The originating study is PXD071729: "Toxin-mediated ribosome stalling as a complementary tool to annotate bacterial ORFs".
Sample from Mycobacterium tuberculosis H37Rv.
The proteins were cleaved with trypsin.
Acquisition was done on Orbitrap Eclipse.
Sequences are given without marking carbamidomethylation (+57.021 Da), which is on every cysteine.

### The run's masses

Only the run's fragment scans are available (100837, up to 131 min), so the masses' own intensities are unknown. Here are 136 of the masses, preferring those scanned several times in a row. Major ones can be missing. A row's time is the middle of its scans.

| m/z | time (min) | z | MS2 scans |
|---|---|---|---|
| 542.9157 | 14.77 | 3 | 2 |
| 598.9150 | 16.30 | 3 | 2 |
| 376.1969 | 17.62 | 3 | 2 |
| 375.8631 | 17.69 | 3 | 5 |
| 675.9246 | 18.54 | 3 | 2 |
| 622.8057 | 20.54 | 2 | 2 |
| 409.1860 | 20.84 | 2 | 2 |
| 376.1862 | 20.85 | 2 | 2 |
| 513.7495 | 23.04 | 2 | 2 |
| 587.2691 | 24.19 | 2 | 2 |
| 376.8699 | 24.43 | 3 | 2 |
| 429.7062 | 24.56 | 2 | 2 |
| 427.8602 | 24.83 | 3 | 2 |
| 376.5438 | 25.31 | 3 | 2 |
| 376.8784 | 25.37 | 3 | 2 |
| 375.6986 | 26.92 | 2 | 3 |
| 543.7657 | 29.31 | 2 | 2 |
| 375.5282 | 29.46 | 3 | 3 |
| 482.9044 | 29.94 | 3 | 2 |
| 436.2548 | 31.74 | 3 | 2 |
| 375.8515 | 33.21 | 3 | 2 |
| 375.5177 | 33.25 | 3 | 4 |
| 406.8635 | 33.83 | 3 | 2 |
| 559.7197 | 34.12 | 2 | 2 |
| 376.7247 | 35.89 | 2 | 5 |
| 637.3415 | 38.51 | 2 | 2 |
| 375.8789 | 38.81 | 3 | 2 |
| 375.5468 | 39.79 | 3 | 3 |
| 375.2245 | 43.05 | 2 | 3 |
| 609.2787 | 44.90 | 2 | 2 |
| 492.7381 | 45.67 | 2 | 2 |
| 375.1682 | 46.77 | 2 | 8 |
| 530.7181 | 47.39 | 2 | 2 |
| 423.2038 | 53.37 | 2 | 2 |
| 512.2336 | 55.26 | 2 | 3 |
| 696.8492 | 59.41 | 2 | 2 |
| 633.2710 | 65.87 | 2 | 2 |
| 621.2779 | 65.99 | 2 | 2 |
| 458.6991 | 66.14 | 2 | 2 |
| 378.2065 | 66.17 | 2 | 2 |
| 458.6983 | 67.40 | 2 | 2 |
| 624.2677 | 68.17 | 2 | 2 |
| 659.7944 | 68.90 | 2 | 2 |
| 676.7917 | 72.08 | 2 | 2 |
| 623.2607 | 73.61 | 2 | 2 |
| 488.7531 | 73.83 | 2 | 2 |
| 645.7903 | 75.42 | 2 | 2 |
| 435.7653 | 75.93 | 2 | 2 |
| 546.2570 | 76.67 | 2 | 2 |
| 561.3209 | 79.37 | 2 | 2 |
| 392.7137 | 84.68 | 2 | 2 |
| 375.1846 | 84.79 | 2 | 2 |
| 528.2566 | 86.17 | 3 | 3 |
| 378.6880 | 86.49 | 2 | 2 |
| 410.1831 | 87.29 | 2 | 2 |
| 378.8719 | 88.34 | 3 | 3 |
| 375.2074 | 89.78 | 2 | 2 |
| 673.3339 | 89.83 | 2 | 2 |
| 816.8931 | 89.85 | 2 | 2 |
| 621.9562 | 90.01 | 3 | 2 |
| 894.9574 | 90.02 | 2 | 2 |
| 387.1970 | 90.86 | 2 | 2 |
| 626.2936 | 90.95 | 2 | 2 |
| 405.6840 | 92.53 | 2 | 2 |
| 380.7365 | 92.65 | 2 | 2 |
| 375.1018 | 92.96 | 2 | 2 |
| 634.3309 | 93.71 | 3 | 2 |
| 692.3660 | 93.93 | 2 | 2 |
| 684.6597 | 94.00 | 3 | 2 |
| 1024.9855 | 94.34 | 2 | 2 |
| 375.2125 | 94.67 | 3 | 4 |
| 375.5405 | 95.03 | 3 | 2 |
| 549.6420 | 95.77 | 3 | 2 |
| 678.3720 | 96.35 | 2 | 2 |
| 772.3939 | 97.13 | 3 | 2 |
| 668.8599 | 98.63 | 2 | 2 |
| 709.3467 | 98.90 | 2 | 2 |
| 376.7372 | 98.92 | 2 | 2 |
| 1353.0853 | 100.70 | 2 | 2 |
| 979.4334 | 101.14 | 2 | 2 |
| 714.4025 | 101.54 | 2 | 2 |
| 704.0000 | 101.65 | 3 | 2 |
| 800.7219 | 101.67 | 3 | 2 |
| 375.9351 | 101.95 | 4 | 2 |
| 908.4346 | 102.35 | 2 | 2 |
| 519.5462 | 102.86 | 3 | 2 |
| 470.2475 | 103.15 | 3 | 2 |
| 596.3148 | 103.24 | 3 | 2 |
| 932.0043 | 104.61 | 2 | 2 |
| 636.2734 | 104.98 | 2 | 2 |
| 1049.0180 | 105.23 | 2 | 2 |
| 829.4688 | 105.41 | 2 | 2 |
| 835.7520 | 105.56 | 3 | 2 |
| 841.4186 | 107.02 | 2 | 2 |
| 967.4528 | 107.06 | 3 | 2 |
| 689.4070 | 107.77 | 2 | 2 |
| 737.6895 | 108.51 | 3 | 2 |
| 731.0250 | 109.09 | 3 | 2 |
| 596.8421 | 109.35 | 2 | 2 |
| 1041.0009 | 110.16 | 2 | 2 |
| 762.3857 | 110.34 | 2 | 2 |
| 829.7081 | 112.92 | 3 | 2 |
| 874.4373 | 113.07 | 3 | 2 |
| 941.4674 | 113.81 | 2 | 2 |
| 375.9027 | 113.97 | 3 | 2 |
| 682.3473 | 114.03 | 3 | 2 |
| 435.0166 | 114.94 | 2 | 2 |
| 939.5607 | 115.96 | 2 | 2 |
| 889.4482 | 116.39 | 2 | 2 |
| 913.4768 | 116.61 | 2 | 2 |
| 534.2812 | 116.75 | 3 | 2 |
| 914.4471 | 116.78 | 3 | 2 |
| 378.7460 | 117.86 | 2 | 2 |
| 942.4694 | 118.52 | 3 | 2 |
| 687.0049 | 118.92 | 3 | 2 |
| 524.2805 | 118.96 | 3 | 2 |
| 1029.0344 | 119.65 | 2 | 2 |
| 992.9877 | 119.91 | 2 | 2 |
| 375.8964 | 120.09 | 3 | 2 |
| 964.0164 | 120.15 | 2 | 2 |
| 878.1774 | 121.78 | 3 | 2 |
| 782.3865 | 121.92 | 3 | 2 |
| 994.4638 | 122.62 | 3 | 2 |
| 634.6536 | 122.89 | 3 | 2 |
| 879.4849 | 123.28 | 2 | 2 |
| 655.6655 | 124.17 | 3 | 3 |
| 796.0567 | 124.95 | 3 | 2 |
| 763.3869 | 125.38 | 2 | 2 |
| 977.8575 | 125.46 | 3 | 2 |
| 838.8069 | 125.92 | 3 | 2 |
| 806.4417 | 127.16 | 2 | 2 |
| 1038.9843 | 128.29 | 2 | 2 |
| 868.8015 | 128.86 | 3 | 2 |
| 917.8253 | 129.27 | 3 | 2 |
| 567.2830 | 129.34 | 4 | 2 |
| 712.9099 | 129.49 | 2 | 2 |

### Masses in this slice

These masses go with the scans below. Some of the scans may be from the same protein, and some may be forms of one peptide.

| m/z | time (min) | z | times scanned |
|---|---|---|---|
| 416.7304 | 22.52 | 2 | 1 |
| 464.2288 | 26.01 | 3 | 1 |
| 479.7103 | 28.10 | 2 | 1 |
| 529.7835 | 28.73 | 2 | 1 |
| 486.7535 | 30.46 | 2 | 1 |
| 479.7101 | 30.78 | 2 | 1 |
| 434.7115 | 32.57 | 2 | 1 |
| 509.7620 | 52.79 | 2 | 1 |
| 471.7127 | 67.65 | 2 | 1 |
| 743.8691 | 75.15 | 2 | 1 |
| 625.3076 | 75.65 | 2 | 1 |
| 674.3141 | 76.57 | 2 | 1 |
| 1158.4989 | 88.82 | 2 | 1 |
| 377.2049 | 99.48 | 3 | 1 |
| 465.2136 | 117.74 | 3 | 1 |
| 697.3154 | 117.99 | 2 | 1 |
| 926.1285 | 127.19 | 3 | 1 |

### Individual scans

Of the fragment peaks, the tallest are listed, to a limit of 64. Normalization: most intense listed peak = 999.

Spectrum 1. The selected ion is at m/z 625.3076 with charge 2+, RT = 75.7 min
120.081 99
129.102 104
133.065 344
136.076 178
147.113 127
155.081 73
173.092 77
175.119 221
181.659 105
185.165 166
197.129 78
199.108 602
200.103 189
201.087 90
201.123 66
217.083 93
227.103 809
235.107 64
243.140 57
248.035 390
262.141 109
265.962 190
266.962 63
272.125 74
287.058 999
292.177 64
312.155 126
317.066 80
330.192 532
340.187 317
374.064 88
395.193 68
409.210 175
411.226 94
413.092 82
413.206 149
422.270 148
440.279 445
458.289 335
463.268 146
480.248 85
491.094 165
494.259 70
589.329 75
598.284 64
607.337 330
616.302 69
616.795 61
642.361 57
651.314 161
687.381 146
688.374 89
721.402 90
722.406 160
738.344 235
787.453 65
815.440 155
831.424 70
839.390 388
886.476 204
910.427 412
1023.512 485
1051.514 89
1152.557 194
Ions assigned: 147.113 y1 +K, 262.141 y2 +D, 409.210 y3 +F, 480.248 y4 +A, 651.314 y6 +GN, 738.344 y7 +S, 839.390 y8 +T, 910.427 y9 +A, 1023.512 y10 +L, 1152.557 y11 +E, 227.103 b2 +PE, 340.187 b3 +L, 411.226 b4 +A, 129.102 y1-H2O, 494.259 b5-H2O, 199.108 a2, 616.302 parent-H2O++, 616.795 parent-NH3++, 120.081 imm. F
Leading candidate: PELATSGNAFDK (high)

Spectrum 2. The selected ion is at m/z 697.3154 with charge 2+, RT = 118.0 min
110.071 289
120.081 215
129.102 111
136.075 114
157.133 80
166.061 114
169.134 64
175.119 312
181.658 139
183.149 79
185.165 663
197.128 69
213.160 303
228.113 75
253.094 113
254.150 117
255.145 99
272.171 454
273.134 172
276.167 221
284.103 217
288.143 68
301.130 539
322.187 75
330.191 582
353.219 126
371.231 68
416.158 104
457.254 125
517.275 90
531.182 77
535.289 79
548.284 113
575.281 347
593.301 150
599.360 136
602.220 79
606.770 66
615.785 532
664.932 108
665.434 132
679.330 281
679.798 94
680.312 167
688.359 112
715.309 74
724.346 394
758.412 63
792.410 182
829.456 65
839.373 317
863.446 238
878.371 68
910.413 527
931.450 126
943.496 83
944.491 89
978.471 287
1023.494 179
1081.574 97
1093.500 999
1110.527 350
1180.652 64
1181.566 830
Ions assigned: 175.119 y1 +R, 272.171 y2 +P, 548.284 y4 +FE, 679.330 y5 +M, 792.410 y6 +I, 863.446 y7 +A, 978.471 y8 +D, 1093.500 y9 +D, 615.785 y10++ +H, 301.130 b2 +YH, 416.158 b3 +D, 531.182 b4 +D, 602.220 b5 +A, 715.309 b6 +I, 255.145 y2-NH3, 606.770 y10-H2O++, 273.134 a2, 110.071 imm. H, 120.081 imm. F, 136.075 imm. Y
Leading candidate: YHDDAIMFEPR (high)

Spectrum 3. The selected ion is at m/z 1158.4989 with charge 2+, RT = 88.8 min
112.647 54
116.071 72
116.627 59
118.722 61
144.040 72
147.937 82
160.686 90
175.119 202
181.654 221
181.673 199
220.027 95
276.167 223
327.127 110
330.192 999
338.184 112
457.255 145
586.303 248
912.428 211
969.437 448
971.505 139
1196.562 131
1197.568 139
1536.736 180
Ions assigned: 175.119 y1 +R, 338.184 y2 +Y, 586.303 y4 +FT, 912.428 y8, 969.437 y9 +G, 1196.562 y11 +NI, 1536.736 y15, 1197.568 y11 isotope
Leading candidate: NDM[+15.9949]DGTEPATANIGPGGDFTYR as its M+1 isotope (fairly high)

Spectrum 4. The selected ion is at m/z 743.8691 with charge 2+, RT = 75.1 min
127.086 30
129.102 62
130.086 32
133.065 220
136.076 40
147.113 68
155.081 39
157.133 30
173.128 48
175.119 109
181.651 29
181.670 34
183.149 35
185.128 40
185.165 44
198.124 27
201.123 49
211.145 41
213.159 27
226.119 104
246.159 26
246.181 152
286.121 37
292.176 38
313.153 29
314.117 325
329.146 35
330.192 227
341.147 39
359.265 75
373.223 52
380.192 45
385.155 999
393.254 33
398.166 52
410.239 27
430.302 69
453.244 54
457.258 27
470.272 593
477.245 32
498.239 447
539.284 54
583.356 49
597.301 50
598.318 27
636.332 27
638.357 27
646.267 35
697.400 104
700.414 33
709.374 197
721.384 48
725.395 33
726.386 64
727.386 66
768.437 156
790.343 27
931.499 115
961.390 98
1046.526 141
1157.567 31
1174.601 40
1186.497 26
Ions assigned: 175.119 y1 +R, 373.223 y3 +PT, 470.272 y4 +P, 583.356 y5 +I, 697.400 y6 +N, 768.437 y7 +A, 931.499 y8 +Y, 1046.526 y9 +D, 313.153 b4, 790.343 b8, 453.244 y4-NH3, 1157.567 y10-NH3, 341.147 internal PQD, 398.166 internal GPQD, 136.076 imm. Y
Leading candidate: ASGPQDYANIPPTR (high)

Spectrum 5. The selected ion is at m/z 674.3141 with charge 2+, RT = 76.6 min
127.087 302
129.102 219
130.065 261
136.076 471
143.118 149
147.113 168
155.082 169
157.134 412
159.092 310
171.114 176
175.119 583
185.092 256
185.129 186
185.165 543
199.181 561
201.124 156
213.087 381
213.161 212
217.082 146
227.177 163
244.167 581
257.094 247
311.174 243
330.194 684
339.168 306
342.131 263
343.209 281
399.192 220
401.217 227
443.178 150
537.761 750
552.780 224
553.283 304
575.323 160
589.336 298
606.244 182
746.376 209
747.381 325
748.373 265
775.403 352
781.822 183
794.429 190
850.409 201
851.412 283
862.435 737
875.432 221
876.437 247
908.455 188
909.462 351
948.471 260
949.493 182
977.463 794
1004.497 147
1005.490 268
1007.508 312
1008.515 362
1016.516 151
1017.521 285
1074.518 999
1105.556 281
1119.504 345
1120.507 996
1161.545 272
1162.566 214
Ions assigned: 175.119 y1 +R, 589.336 y5, 775.403 y7 +GE, 862.435 y8 +S, 977.463 y9 +D, 1074.518 y10 +P, 537.761 y10++, 1161.545 y11 +S, 159.092 imm. W
Leading candidate: WSPDSGETIAER (high)

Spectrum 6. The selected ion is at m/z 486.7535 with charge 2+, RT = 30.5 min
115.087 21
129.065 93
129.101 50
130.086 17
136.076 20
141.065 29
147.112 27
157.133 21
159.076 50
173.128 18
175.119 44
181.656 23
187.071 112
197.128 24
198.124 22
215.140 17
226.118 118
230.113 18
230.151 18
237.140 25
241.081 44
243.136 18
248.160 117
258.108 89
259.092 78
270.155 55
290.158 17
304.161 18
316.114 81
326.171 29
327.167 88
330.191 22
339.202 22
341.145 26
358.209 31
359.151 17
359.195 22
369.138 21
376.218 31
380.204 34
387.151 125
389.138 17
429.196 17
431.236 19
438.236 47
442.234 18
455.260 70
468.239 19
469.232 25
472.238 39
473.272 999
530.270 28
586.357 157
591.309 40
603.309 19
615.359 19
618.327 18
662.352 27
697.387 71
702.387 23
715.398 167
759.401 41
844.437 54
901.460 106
Ions assigned: 147.112 y1 +K, 248.160 y2 +T, 376.218 y3 +Q, 473.272 y4 +P, 237.140 y4++, 586.357 y5 +I, 715.398 y6 +E, 844.437 y7 +E, 901.460 y8 +G, 129.065 b2 +AG, 258.108 b3 +E, 387.151 b4 +E, 129.101 y1-H2O, 130.086 y1-NH3, 230.151 y2-H2O, 358.209 y3-H2O, 359.195 y3-NH3, 455.260 y4-H2O, 697.387 y6-H2O, 442.234 y8-H2O++, 369.138 b4-H2O, 230.113 a3, 159.076 internal GE-CO, 187.071 internal GE, 198.124 internal PQ-CO, 226.118 internal PQ, 241.081 internal EE-H2O, 259.092 internal EE, 316.114 internal GEE, 327.167 internal PQT, 339.202 internal IPQ, 429.196 internal GEEI, 469.232 internal EEIP
Leading candidate: AGEEIPQTK (high)

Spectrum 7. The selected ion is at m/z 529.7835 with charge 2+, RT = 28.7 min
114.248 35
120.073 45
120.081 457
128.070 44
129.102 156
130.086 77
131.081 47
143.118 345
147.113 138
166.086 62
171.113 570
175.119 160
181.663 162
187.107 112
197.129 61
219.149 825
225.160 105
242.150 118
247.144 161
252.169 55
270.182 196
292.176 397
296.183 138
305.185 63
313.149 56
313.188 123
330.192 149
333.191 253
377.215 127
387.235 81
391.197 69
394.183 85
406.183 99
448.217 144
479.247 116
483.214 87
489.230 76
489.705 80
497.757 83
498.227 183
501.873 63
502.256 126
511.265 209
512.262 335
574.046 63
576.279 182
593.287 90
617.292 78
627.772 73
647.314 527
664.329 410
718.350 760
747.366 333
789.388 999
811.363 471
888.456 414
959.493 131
Ions assigned: 175.119 y1 +R, 333.191 y3 +GT, 448.217 y4 +D, 576.279 y5 +Q, 647.314 y6 +A, 718.350 y7 +A, 789.388 y8 +A, 888.456 y9 +V, 959.493 y10 +A, 171.113 b2 +VA, 270.182 b3 +V, 252.169 b3-H2O, 143.118 a2, 242.150 internal AVA, 313.188 internal AVAA
Leading candidate: VAVAAAQDGTR (high)
Probably co-isolated: FVM[+15.9949]ANSSASK, charge 2, m/z 529.25; its peaks: 147.113 y1, 247.144 b2, 305.185 y3, 394.183 b3, 479.247 y5, 593.287 y6, 664.329 y7, 811.363 y8

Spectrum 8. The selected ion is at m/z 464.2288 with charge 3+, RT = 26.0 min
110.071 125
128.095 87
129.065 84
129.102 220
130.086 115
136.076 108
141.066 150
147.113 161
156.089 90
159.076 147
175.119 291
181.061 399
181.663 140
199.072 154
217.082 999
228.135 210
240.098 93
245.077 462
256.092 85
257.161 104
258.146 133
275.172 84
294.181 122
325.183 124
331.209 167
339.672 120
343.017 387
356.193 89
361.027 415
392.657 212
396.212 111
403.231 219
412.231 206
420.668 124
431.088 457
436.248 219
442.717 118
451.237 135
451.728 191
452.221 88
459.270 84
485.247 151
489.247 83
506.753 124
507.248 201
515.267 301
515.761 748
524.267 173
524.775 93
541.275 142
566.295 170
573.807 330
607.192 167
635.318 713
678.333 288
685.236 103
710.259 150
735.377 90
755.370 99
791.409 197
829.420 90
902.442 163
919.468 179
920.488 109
Ions assigned: 147.113 y1 +K, 275.172 y2 +Q, 412.231 y3 +H, 541.275 y4 +E, 678.333 y5 +H, 339.672 y5++, 791.409 y6 +L, 396.212 y6++, 919.468 y7 +Q, 524.267 y8++ +Q, 573.807 y9++ +V, 245.077 b2 +DE, 129.102 y1-H2O, 130.086 y1-NH3, 257.161 y2-H2O, 258.146 y2-NH3, 902.442 y7-NH3, 451.237 y7-H2O++, 451.728 y7-NH3++, 515.267 y8-H2O++, 515.761 y8-NH3++, 217.082 a2, 228.135 internal VQ, 356.193 internal VQQ, 110.071 imm. H
Leading candidate: DEVQQLHEHQK (high)

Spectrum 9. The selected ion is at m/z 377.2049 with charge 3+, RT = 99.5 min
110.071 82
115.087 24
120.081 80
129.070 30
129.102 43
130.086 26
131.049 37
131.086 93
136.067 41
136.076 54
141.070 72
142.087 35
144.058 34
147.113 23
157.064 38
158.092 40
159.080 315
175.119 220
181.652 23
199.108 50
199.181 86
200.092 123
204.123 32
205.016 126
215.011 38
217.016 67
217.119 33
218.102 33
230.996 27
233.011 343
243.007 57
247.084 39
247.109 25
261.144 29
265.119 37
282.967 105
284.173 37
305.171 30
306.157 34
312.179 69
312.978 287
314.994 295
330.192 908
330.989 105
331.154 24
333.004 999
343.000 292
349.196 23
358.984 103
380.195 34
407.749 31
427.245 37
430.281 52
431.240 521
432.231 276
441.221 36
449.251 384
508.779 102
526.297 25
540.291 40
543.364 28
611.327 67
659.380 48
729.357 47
Ions assigned: 175.119 y1 +R, 312.179 y2 +H, 441.221 y3 +E, 540.291 y4 +V, 611.327 y5 +A, 158.092 y1-NH3, 199.181 a2, 110.071 imm. H, 136.076 imm. Y
Leading candidate: LIEYAVEHR (fairly high)

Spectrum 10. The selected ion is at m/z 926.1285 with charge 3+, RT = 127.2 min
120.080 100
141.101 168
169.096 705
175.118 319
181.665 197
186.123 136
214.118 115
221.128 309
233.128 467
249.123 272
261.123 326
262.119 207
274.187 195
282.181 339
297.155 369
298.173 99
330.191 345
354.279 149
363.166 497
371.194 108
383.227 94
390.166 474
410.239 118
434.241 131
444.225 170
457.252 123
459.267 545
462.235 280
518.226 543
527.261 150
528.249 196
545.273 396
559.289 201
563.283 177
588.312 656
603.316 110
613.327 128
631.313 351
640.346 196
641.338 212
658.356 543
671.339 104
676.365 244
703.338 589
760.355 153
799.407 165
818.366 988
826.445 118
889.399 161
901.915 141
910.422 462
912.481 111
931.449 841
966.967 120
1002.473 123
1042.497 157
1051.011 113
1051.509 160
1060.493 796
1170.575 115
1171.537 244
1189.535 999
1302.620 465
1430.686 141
Ions assigned: 175.118 y1 +R, 274.187 y2 +V, 459.267 y4 +GQ, 588.312 y5 +E, 703.338 y6 +D, 818.366 y7 +D, 931.449 y8 +L, 1060.493 y9 +E, 1189.535 y10 +E, 1302.620 y11 +L, 1430.686 y12 +Q, 910.422 y15++ +PYE, 966.967 y16++ +I, 1002.473 y17++ +A, 1051.011 y18++ +P, 249.123 b2 +TF, 363.166 b3 +N, 462.235 b4 +V, 563.283 b5 +T, 676.365 b6 +I, 901.915 y15-NH3++, 444.225 b4-H2O, 545.273 b5-H2O, 658.356 b6-H2O, 826.445 b8-H2O, 221.128 a2, 434.241 a4, 141.101 internal PA-CO, 169.096 internal PA, 186.123 internal NV-CO, 214.118 internal NV, 233.128 internal PY-CO, 261.123 internal PY, 262.119 internal FN, 282.181 internal IPA, 371.194 internal EQL, 383.227 internal TIPA, 390.166 internal PYE, 518.226 internal PYEQ, 631.313 internal PYEQL, 671.339 internal PAIPYE, 760.355 internal PYEQLE, 120.080 imm. F, 1051.509 y18++ isotope
Leading candidate: TFNVTIPAIPYEQLEELDDEGQVR (high)

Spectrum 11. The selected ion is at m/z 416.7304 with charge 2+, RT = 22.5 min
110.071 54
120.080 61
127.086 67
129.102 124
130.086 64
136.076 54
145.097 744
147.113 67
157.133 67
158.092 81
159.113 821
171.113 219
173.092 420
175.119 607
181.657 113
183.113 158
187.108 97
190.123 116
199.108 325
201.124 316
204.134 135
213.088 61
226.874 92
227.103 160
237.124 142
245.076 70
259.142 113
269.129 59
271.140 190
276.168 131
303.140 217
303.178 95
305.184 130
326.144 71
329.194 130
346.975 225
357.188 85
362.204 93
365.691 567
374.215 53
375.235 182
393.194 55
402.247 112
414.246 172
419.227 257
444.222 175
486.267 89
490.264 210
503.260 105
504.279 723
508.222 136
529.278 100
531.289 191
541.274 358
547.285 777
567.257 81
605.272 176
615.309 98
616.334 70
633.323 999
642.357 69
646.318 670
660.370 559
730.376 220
Ions assigned: 147.113 y1 +K, 204.134 y2 +G, 305.184 y3 +T, 362.204 y4 +G, 419.227 y5 +G, 490.264 y6 +A, 547.285 y7 +G, 660.370 y8 +L, 173.092 b2 +TA, 129.102 y1-H2O, 130.086 y1-NH3, 187.108 y2-NH3, 237.124 y6-NH3++, 529.278 y7-H2O, 642.357 y8-H2O, 145.097 a2
Leading candidate: TALGAGGTGK (high)

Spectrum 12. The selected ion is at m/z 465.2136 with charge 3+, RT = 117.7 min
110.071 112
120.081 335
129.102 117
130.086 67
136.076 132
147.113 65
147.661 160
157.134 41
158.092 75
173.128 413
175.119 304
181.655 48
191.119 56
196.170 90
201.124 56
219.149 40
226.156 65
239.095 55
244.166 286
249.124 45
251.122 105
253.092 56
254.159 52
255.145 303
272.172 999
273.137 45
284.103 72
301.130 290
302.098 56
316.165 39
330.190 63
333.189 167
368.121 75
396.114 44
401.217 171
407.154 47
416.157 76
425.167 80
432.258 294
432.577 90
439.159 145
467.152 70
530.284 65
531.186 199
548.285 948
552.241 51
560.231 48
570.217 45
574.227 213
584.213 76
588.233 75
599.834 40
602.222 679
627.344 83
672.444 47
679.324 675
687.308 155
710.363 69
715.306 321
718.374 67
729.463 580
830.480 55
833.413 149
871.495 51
The same neutral mass as scan 2, at another charge and at about the same time. Recurring here: scan 2's b3, b4, b5, b6, y1, y2, y4 and y5.
Ions assigned: 175.119 y1 +R, 272.172 y2 +P, 401.217 y3 +E, 548.285 y4 +F, 679.324 y5 +M, 301.130 b2 +YH, 416.157 b3 +D, 531.186 b4 +D, 602.222 b5 +A, 715.306 b6 +I, 158.092 y1-NH3, 255.145 y2-NH3, 584.213 b5-H2O, 273.137 a2, 574.227 a5, 687.308 a6, 253.092 internal HD, 302.098 internal DDA, 368.121 internal HDD, 439.159 internal HDDA, 110.071 imm. H, 120.081 imm. F, 136.076 imm. Y
Leading candidate: YHDDAIMFEPR (high)

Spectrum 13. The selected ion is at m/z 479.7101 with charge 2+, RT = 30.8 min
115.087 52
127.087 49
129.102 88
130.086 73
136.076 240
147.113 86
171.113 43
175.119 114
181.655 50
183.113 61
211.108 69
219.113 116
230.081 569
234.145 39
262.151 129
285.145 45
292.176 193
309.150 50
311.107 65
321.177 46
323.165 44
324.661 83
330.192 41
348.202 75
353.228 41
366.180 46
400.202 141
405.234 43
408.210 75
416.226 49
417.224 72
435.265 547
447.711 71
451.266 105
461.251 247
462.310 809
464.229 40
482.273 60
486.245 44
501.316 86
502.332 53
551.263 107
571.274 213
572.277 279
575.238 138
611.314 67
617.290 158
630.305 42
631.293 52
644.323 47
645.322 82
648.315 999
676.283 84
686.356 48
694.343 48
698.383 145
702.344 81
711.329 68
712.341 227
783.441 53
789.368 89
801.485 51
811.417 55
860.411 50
Ions assigned: 175.119 y1 +R, 464.229 y4 +GMT, 551.263 y5 +S, 648.315 y6 +P, 324.661 y6++, 311.107 b2 +YM[+15.9949], 630.305 y6-H2O, 631.293 y6-NH3, 447.711 parent-CH4SO++, 136.076 imm. Y
Leading candidate: YM[+15.9949]PSGMTR (high)

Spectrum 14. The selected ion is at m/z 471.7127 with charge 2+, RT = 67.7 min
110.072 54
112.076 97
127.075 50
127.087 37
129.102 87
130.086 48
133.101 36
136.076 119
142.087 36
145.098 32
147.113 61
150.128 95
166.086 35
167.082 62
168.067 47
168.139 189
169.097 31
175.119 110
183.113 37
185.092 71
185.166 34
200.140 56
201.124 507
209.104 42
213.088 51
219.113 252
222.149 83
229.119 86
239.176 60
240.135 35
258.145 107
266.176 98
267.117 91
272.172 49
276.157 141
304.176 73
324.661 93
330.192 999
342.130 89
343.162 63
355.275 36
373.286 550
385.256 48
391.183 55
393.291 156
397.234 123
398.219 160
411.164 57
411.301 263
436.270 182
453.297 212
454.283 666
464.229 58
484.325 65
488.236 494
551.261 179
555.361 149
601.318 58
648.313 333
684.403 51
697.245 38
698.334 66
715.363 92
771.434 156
Against scan 13, this peptide measures about 15.99 Da lighter. The peaks in common include that scan's y1, y4, y5, y6 and y6++.
Ions assigned: 175.119 y1 +R, 464.229 y4 +GMT, 551.261 y5 +S, 648.313 y6 +P, 324.661 y6++, 267.117 a2, 136.076 imm. Y
Leading candidate: YMPSGMTR (fairly high)
Probably co-isolated: DLNIPDEK, charge 2, m/z 472.24; its peaks: 147.113 y1, 229.119 b2, 276.157 y2, 343.162 b3, 391.183 y3, 488.236 y4, 601.318 y5, 715.363 y6

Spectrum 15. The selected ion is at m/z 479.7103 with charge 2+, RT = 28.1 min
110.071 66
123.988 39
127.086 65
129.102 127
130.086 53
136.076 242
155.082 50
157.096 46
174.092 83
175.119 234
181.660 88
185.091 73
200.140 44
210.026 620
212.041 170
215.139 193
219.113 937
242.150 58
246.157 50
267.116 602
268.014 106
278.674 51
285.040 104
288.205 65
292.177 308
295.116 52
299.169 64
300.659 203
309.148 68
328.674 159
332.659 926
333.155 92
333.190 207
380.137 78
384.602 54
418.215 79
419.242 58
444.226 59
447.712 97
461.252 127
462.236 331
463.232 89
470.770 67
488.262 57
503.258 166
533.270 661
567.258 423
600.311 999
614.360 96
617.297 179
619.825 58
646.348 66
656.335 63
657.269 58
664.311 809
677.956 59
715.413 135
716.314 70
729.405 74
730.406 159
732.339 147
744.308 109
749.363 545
Relative to scan 14, this peptide measures about 16.00 Da heavier. Shared peaks include that scan's y1. Shifted by that mass, divided by the ion's charge: scan 14's y5 to 567.258, y6 to 664.311, y6++ to 332.659.
Ions assigned: 175.119 y1 +R, 567.258 y5, 664.311 y6 +P, 332.659 y6++, 295.116 b2 +YM, 503.258 y5-CH4SO, 600.311 y6-CH4SO, 300.659 y6-CH4SO++, 267.116 a2, 447.712 parent-CH4SO++, 136.076 imm. Y
Leading candidate: YMPSGM[+15.9949]TR (fairly high)

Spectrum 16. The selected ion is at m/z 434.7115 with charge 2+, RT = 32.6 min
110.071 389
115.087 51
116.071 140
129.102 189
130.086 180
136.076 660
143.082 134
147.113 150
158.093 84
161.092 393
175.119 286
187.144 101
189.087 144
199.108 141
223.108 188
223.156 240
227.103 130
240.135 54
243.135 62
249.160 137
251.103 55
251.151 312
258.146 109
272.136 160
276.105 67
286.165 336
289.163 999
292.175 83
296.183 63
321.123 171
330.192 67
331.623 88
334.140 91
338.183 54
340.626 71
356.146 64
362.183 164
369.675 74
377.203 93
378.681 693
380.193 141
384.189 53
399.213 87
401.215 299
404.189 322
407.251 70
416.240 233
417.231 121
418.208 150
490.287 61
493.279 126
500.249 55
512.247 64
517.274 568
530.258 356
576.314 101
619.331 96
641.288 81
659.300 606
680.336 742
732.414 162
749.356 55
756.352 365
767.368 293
Ions assigned: 175.119 y1 +R, 289.163 y2 +N, 404.189 y3 +D, 517.274 y4 +L, 680.336 y5 +Y, 767.368 y6 +S, 384.189 y6++, 189.087 b2 +TS, 158.093 y1-NH3, 272.136 y2-NH3, 500.249 y4-NH3, 749.356 y6-H2O, 334.140 b3-H2O, 161.092 a2, 136.076 imm. Y
Leading candidate: TSYLDNR (high)
Probably co-isolated: HLELTEK, charge 2, m/z 435.24; its peaks: 147.113 y1, 251.151 b2, 377.203 y3, 380.193 b3, 490.287 y4, 493.279 b4, 619.331 y5, 732.414 y6

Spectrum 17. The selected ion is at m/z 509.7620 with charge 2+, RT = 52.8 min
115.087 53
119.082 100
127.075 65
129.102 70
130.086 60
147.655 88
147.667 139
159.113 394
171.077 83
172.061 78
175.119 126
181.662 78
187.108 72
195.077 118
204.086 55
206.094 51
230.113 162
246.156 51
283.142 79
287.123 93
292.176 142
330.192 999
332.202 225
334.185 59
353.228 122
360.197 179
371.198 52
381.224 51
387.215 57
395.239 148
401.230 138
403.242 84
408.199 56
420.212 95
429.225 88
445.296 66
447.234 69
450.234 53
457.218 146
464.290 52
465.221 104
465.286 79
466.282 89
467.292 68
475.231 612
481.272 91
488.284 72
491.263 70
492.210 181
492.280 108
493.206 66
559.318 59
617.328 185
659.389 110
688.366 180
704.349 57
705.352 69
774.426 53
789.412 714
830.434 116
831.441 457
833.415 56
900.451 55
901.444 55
Ions assigned: 175.119 y1 +R, 246.156 y2 +A, 488.284 y4 +EI, 617.328 y5 +E, 688.366 y6 +A, 789.412 y7 +T, 230.113 b2 +TQ, 900.451 y8-NH3, 450.234 y8-H2O++
Leading candidate: TQTAEEIAR (high)

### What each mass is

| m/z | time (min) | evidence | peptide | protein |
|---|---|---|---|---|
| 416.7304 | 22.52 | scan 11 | TALGAGGTGK | DNA polymerase III subunit delta' (O06363) |
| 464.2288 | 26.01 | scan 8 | DEVQQLHEHQK | pks13 |
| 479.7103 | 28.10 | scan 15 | YMPSGM[+15.9949]TR | pks13 |
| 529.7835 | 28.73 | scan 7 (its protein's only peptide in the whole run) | VAVAAAQDGTR | irtA (rests on one peptide) |
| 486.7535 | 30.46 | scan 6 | AGEEIPQTK | pks13 |
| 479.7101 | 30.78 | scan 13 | YM[+15.9949]PSGMTR | pks13 |
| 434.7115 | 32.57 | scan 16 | TSYLDNR | pks13 |
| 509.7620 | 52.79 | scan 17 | TQTAEEIAR | pks13 |
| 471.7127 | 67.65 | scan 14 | YMPSGMTR | pks13 |
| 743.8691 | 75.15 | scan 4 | ASGPQDYANIPPTR | pks13 |
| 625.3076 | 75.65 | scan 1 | PELATSGNAFDK | mmcO |
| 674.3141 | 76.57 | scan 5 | WSPDSGETIAER | pks13 |
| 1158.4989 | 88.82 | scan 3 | NDM[+15.9949]DGTEPATANIGPGGDFTYR as its M+1 isotope | mmcO |
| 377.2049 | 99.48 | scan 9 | LIEYAVEHR | pks13 |
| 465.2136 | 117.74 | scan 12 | YHDDAIMFEPR | pks13 |
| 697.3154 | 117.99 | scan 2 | YHDDAIMFEPR | pks13 |
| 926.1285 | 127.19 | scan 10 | TFNVTIPAIPYEQLEELDDEGQVR | pks13 |

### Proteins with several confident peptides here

- Scans 1 and 3: 2 peptides of Multicopper oxidase MmcO (mmcO, I6WZK7). These scans cover residues 2-13 and 128-149 of its 504 residues.
- Scans 2, 4, 5, 6, 8, 9, 10, 12, 13, 14, 15, 16 and 17: 10 peptides of Polyketide synthase Pks13 (pks13, I6X8D2). These scans cover residues 1048-1061, 1218-1237, 1301-1329, 1564-1572, 1589-1612, 1635-1641 and 1663-1673 of its 1733 residues.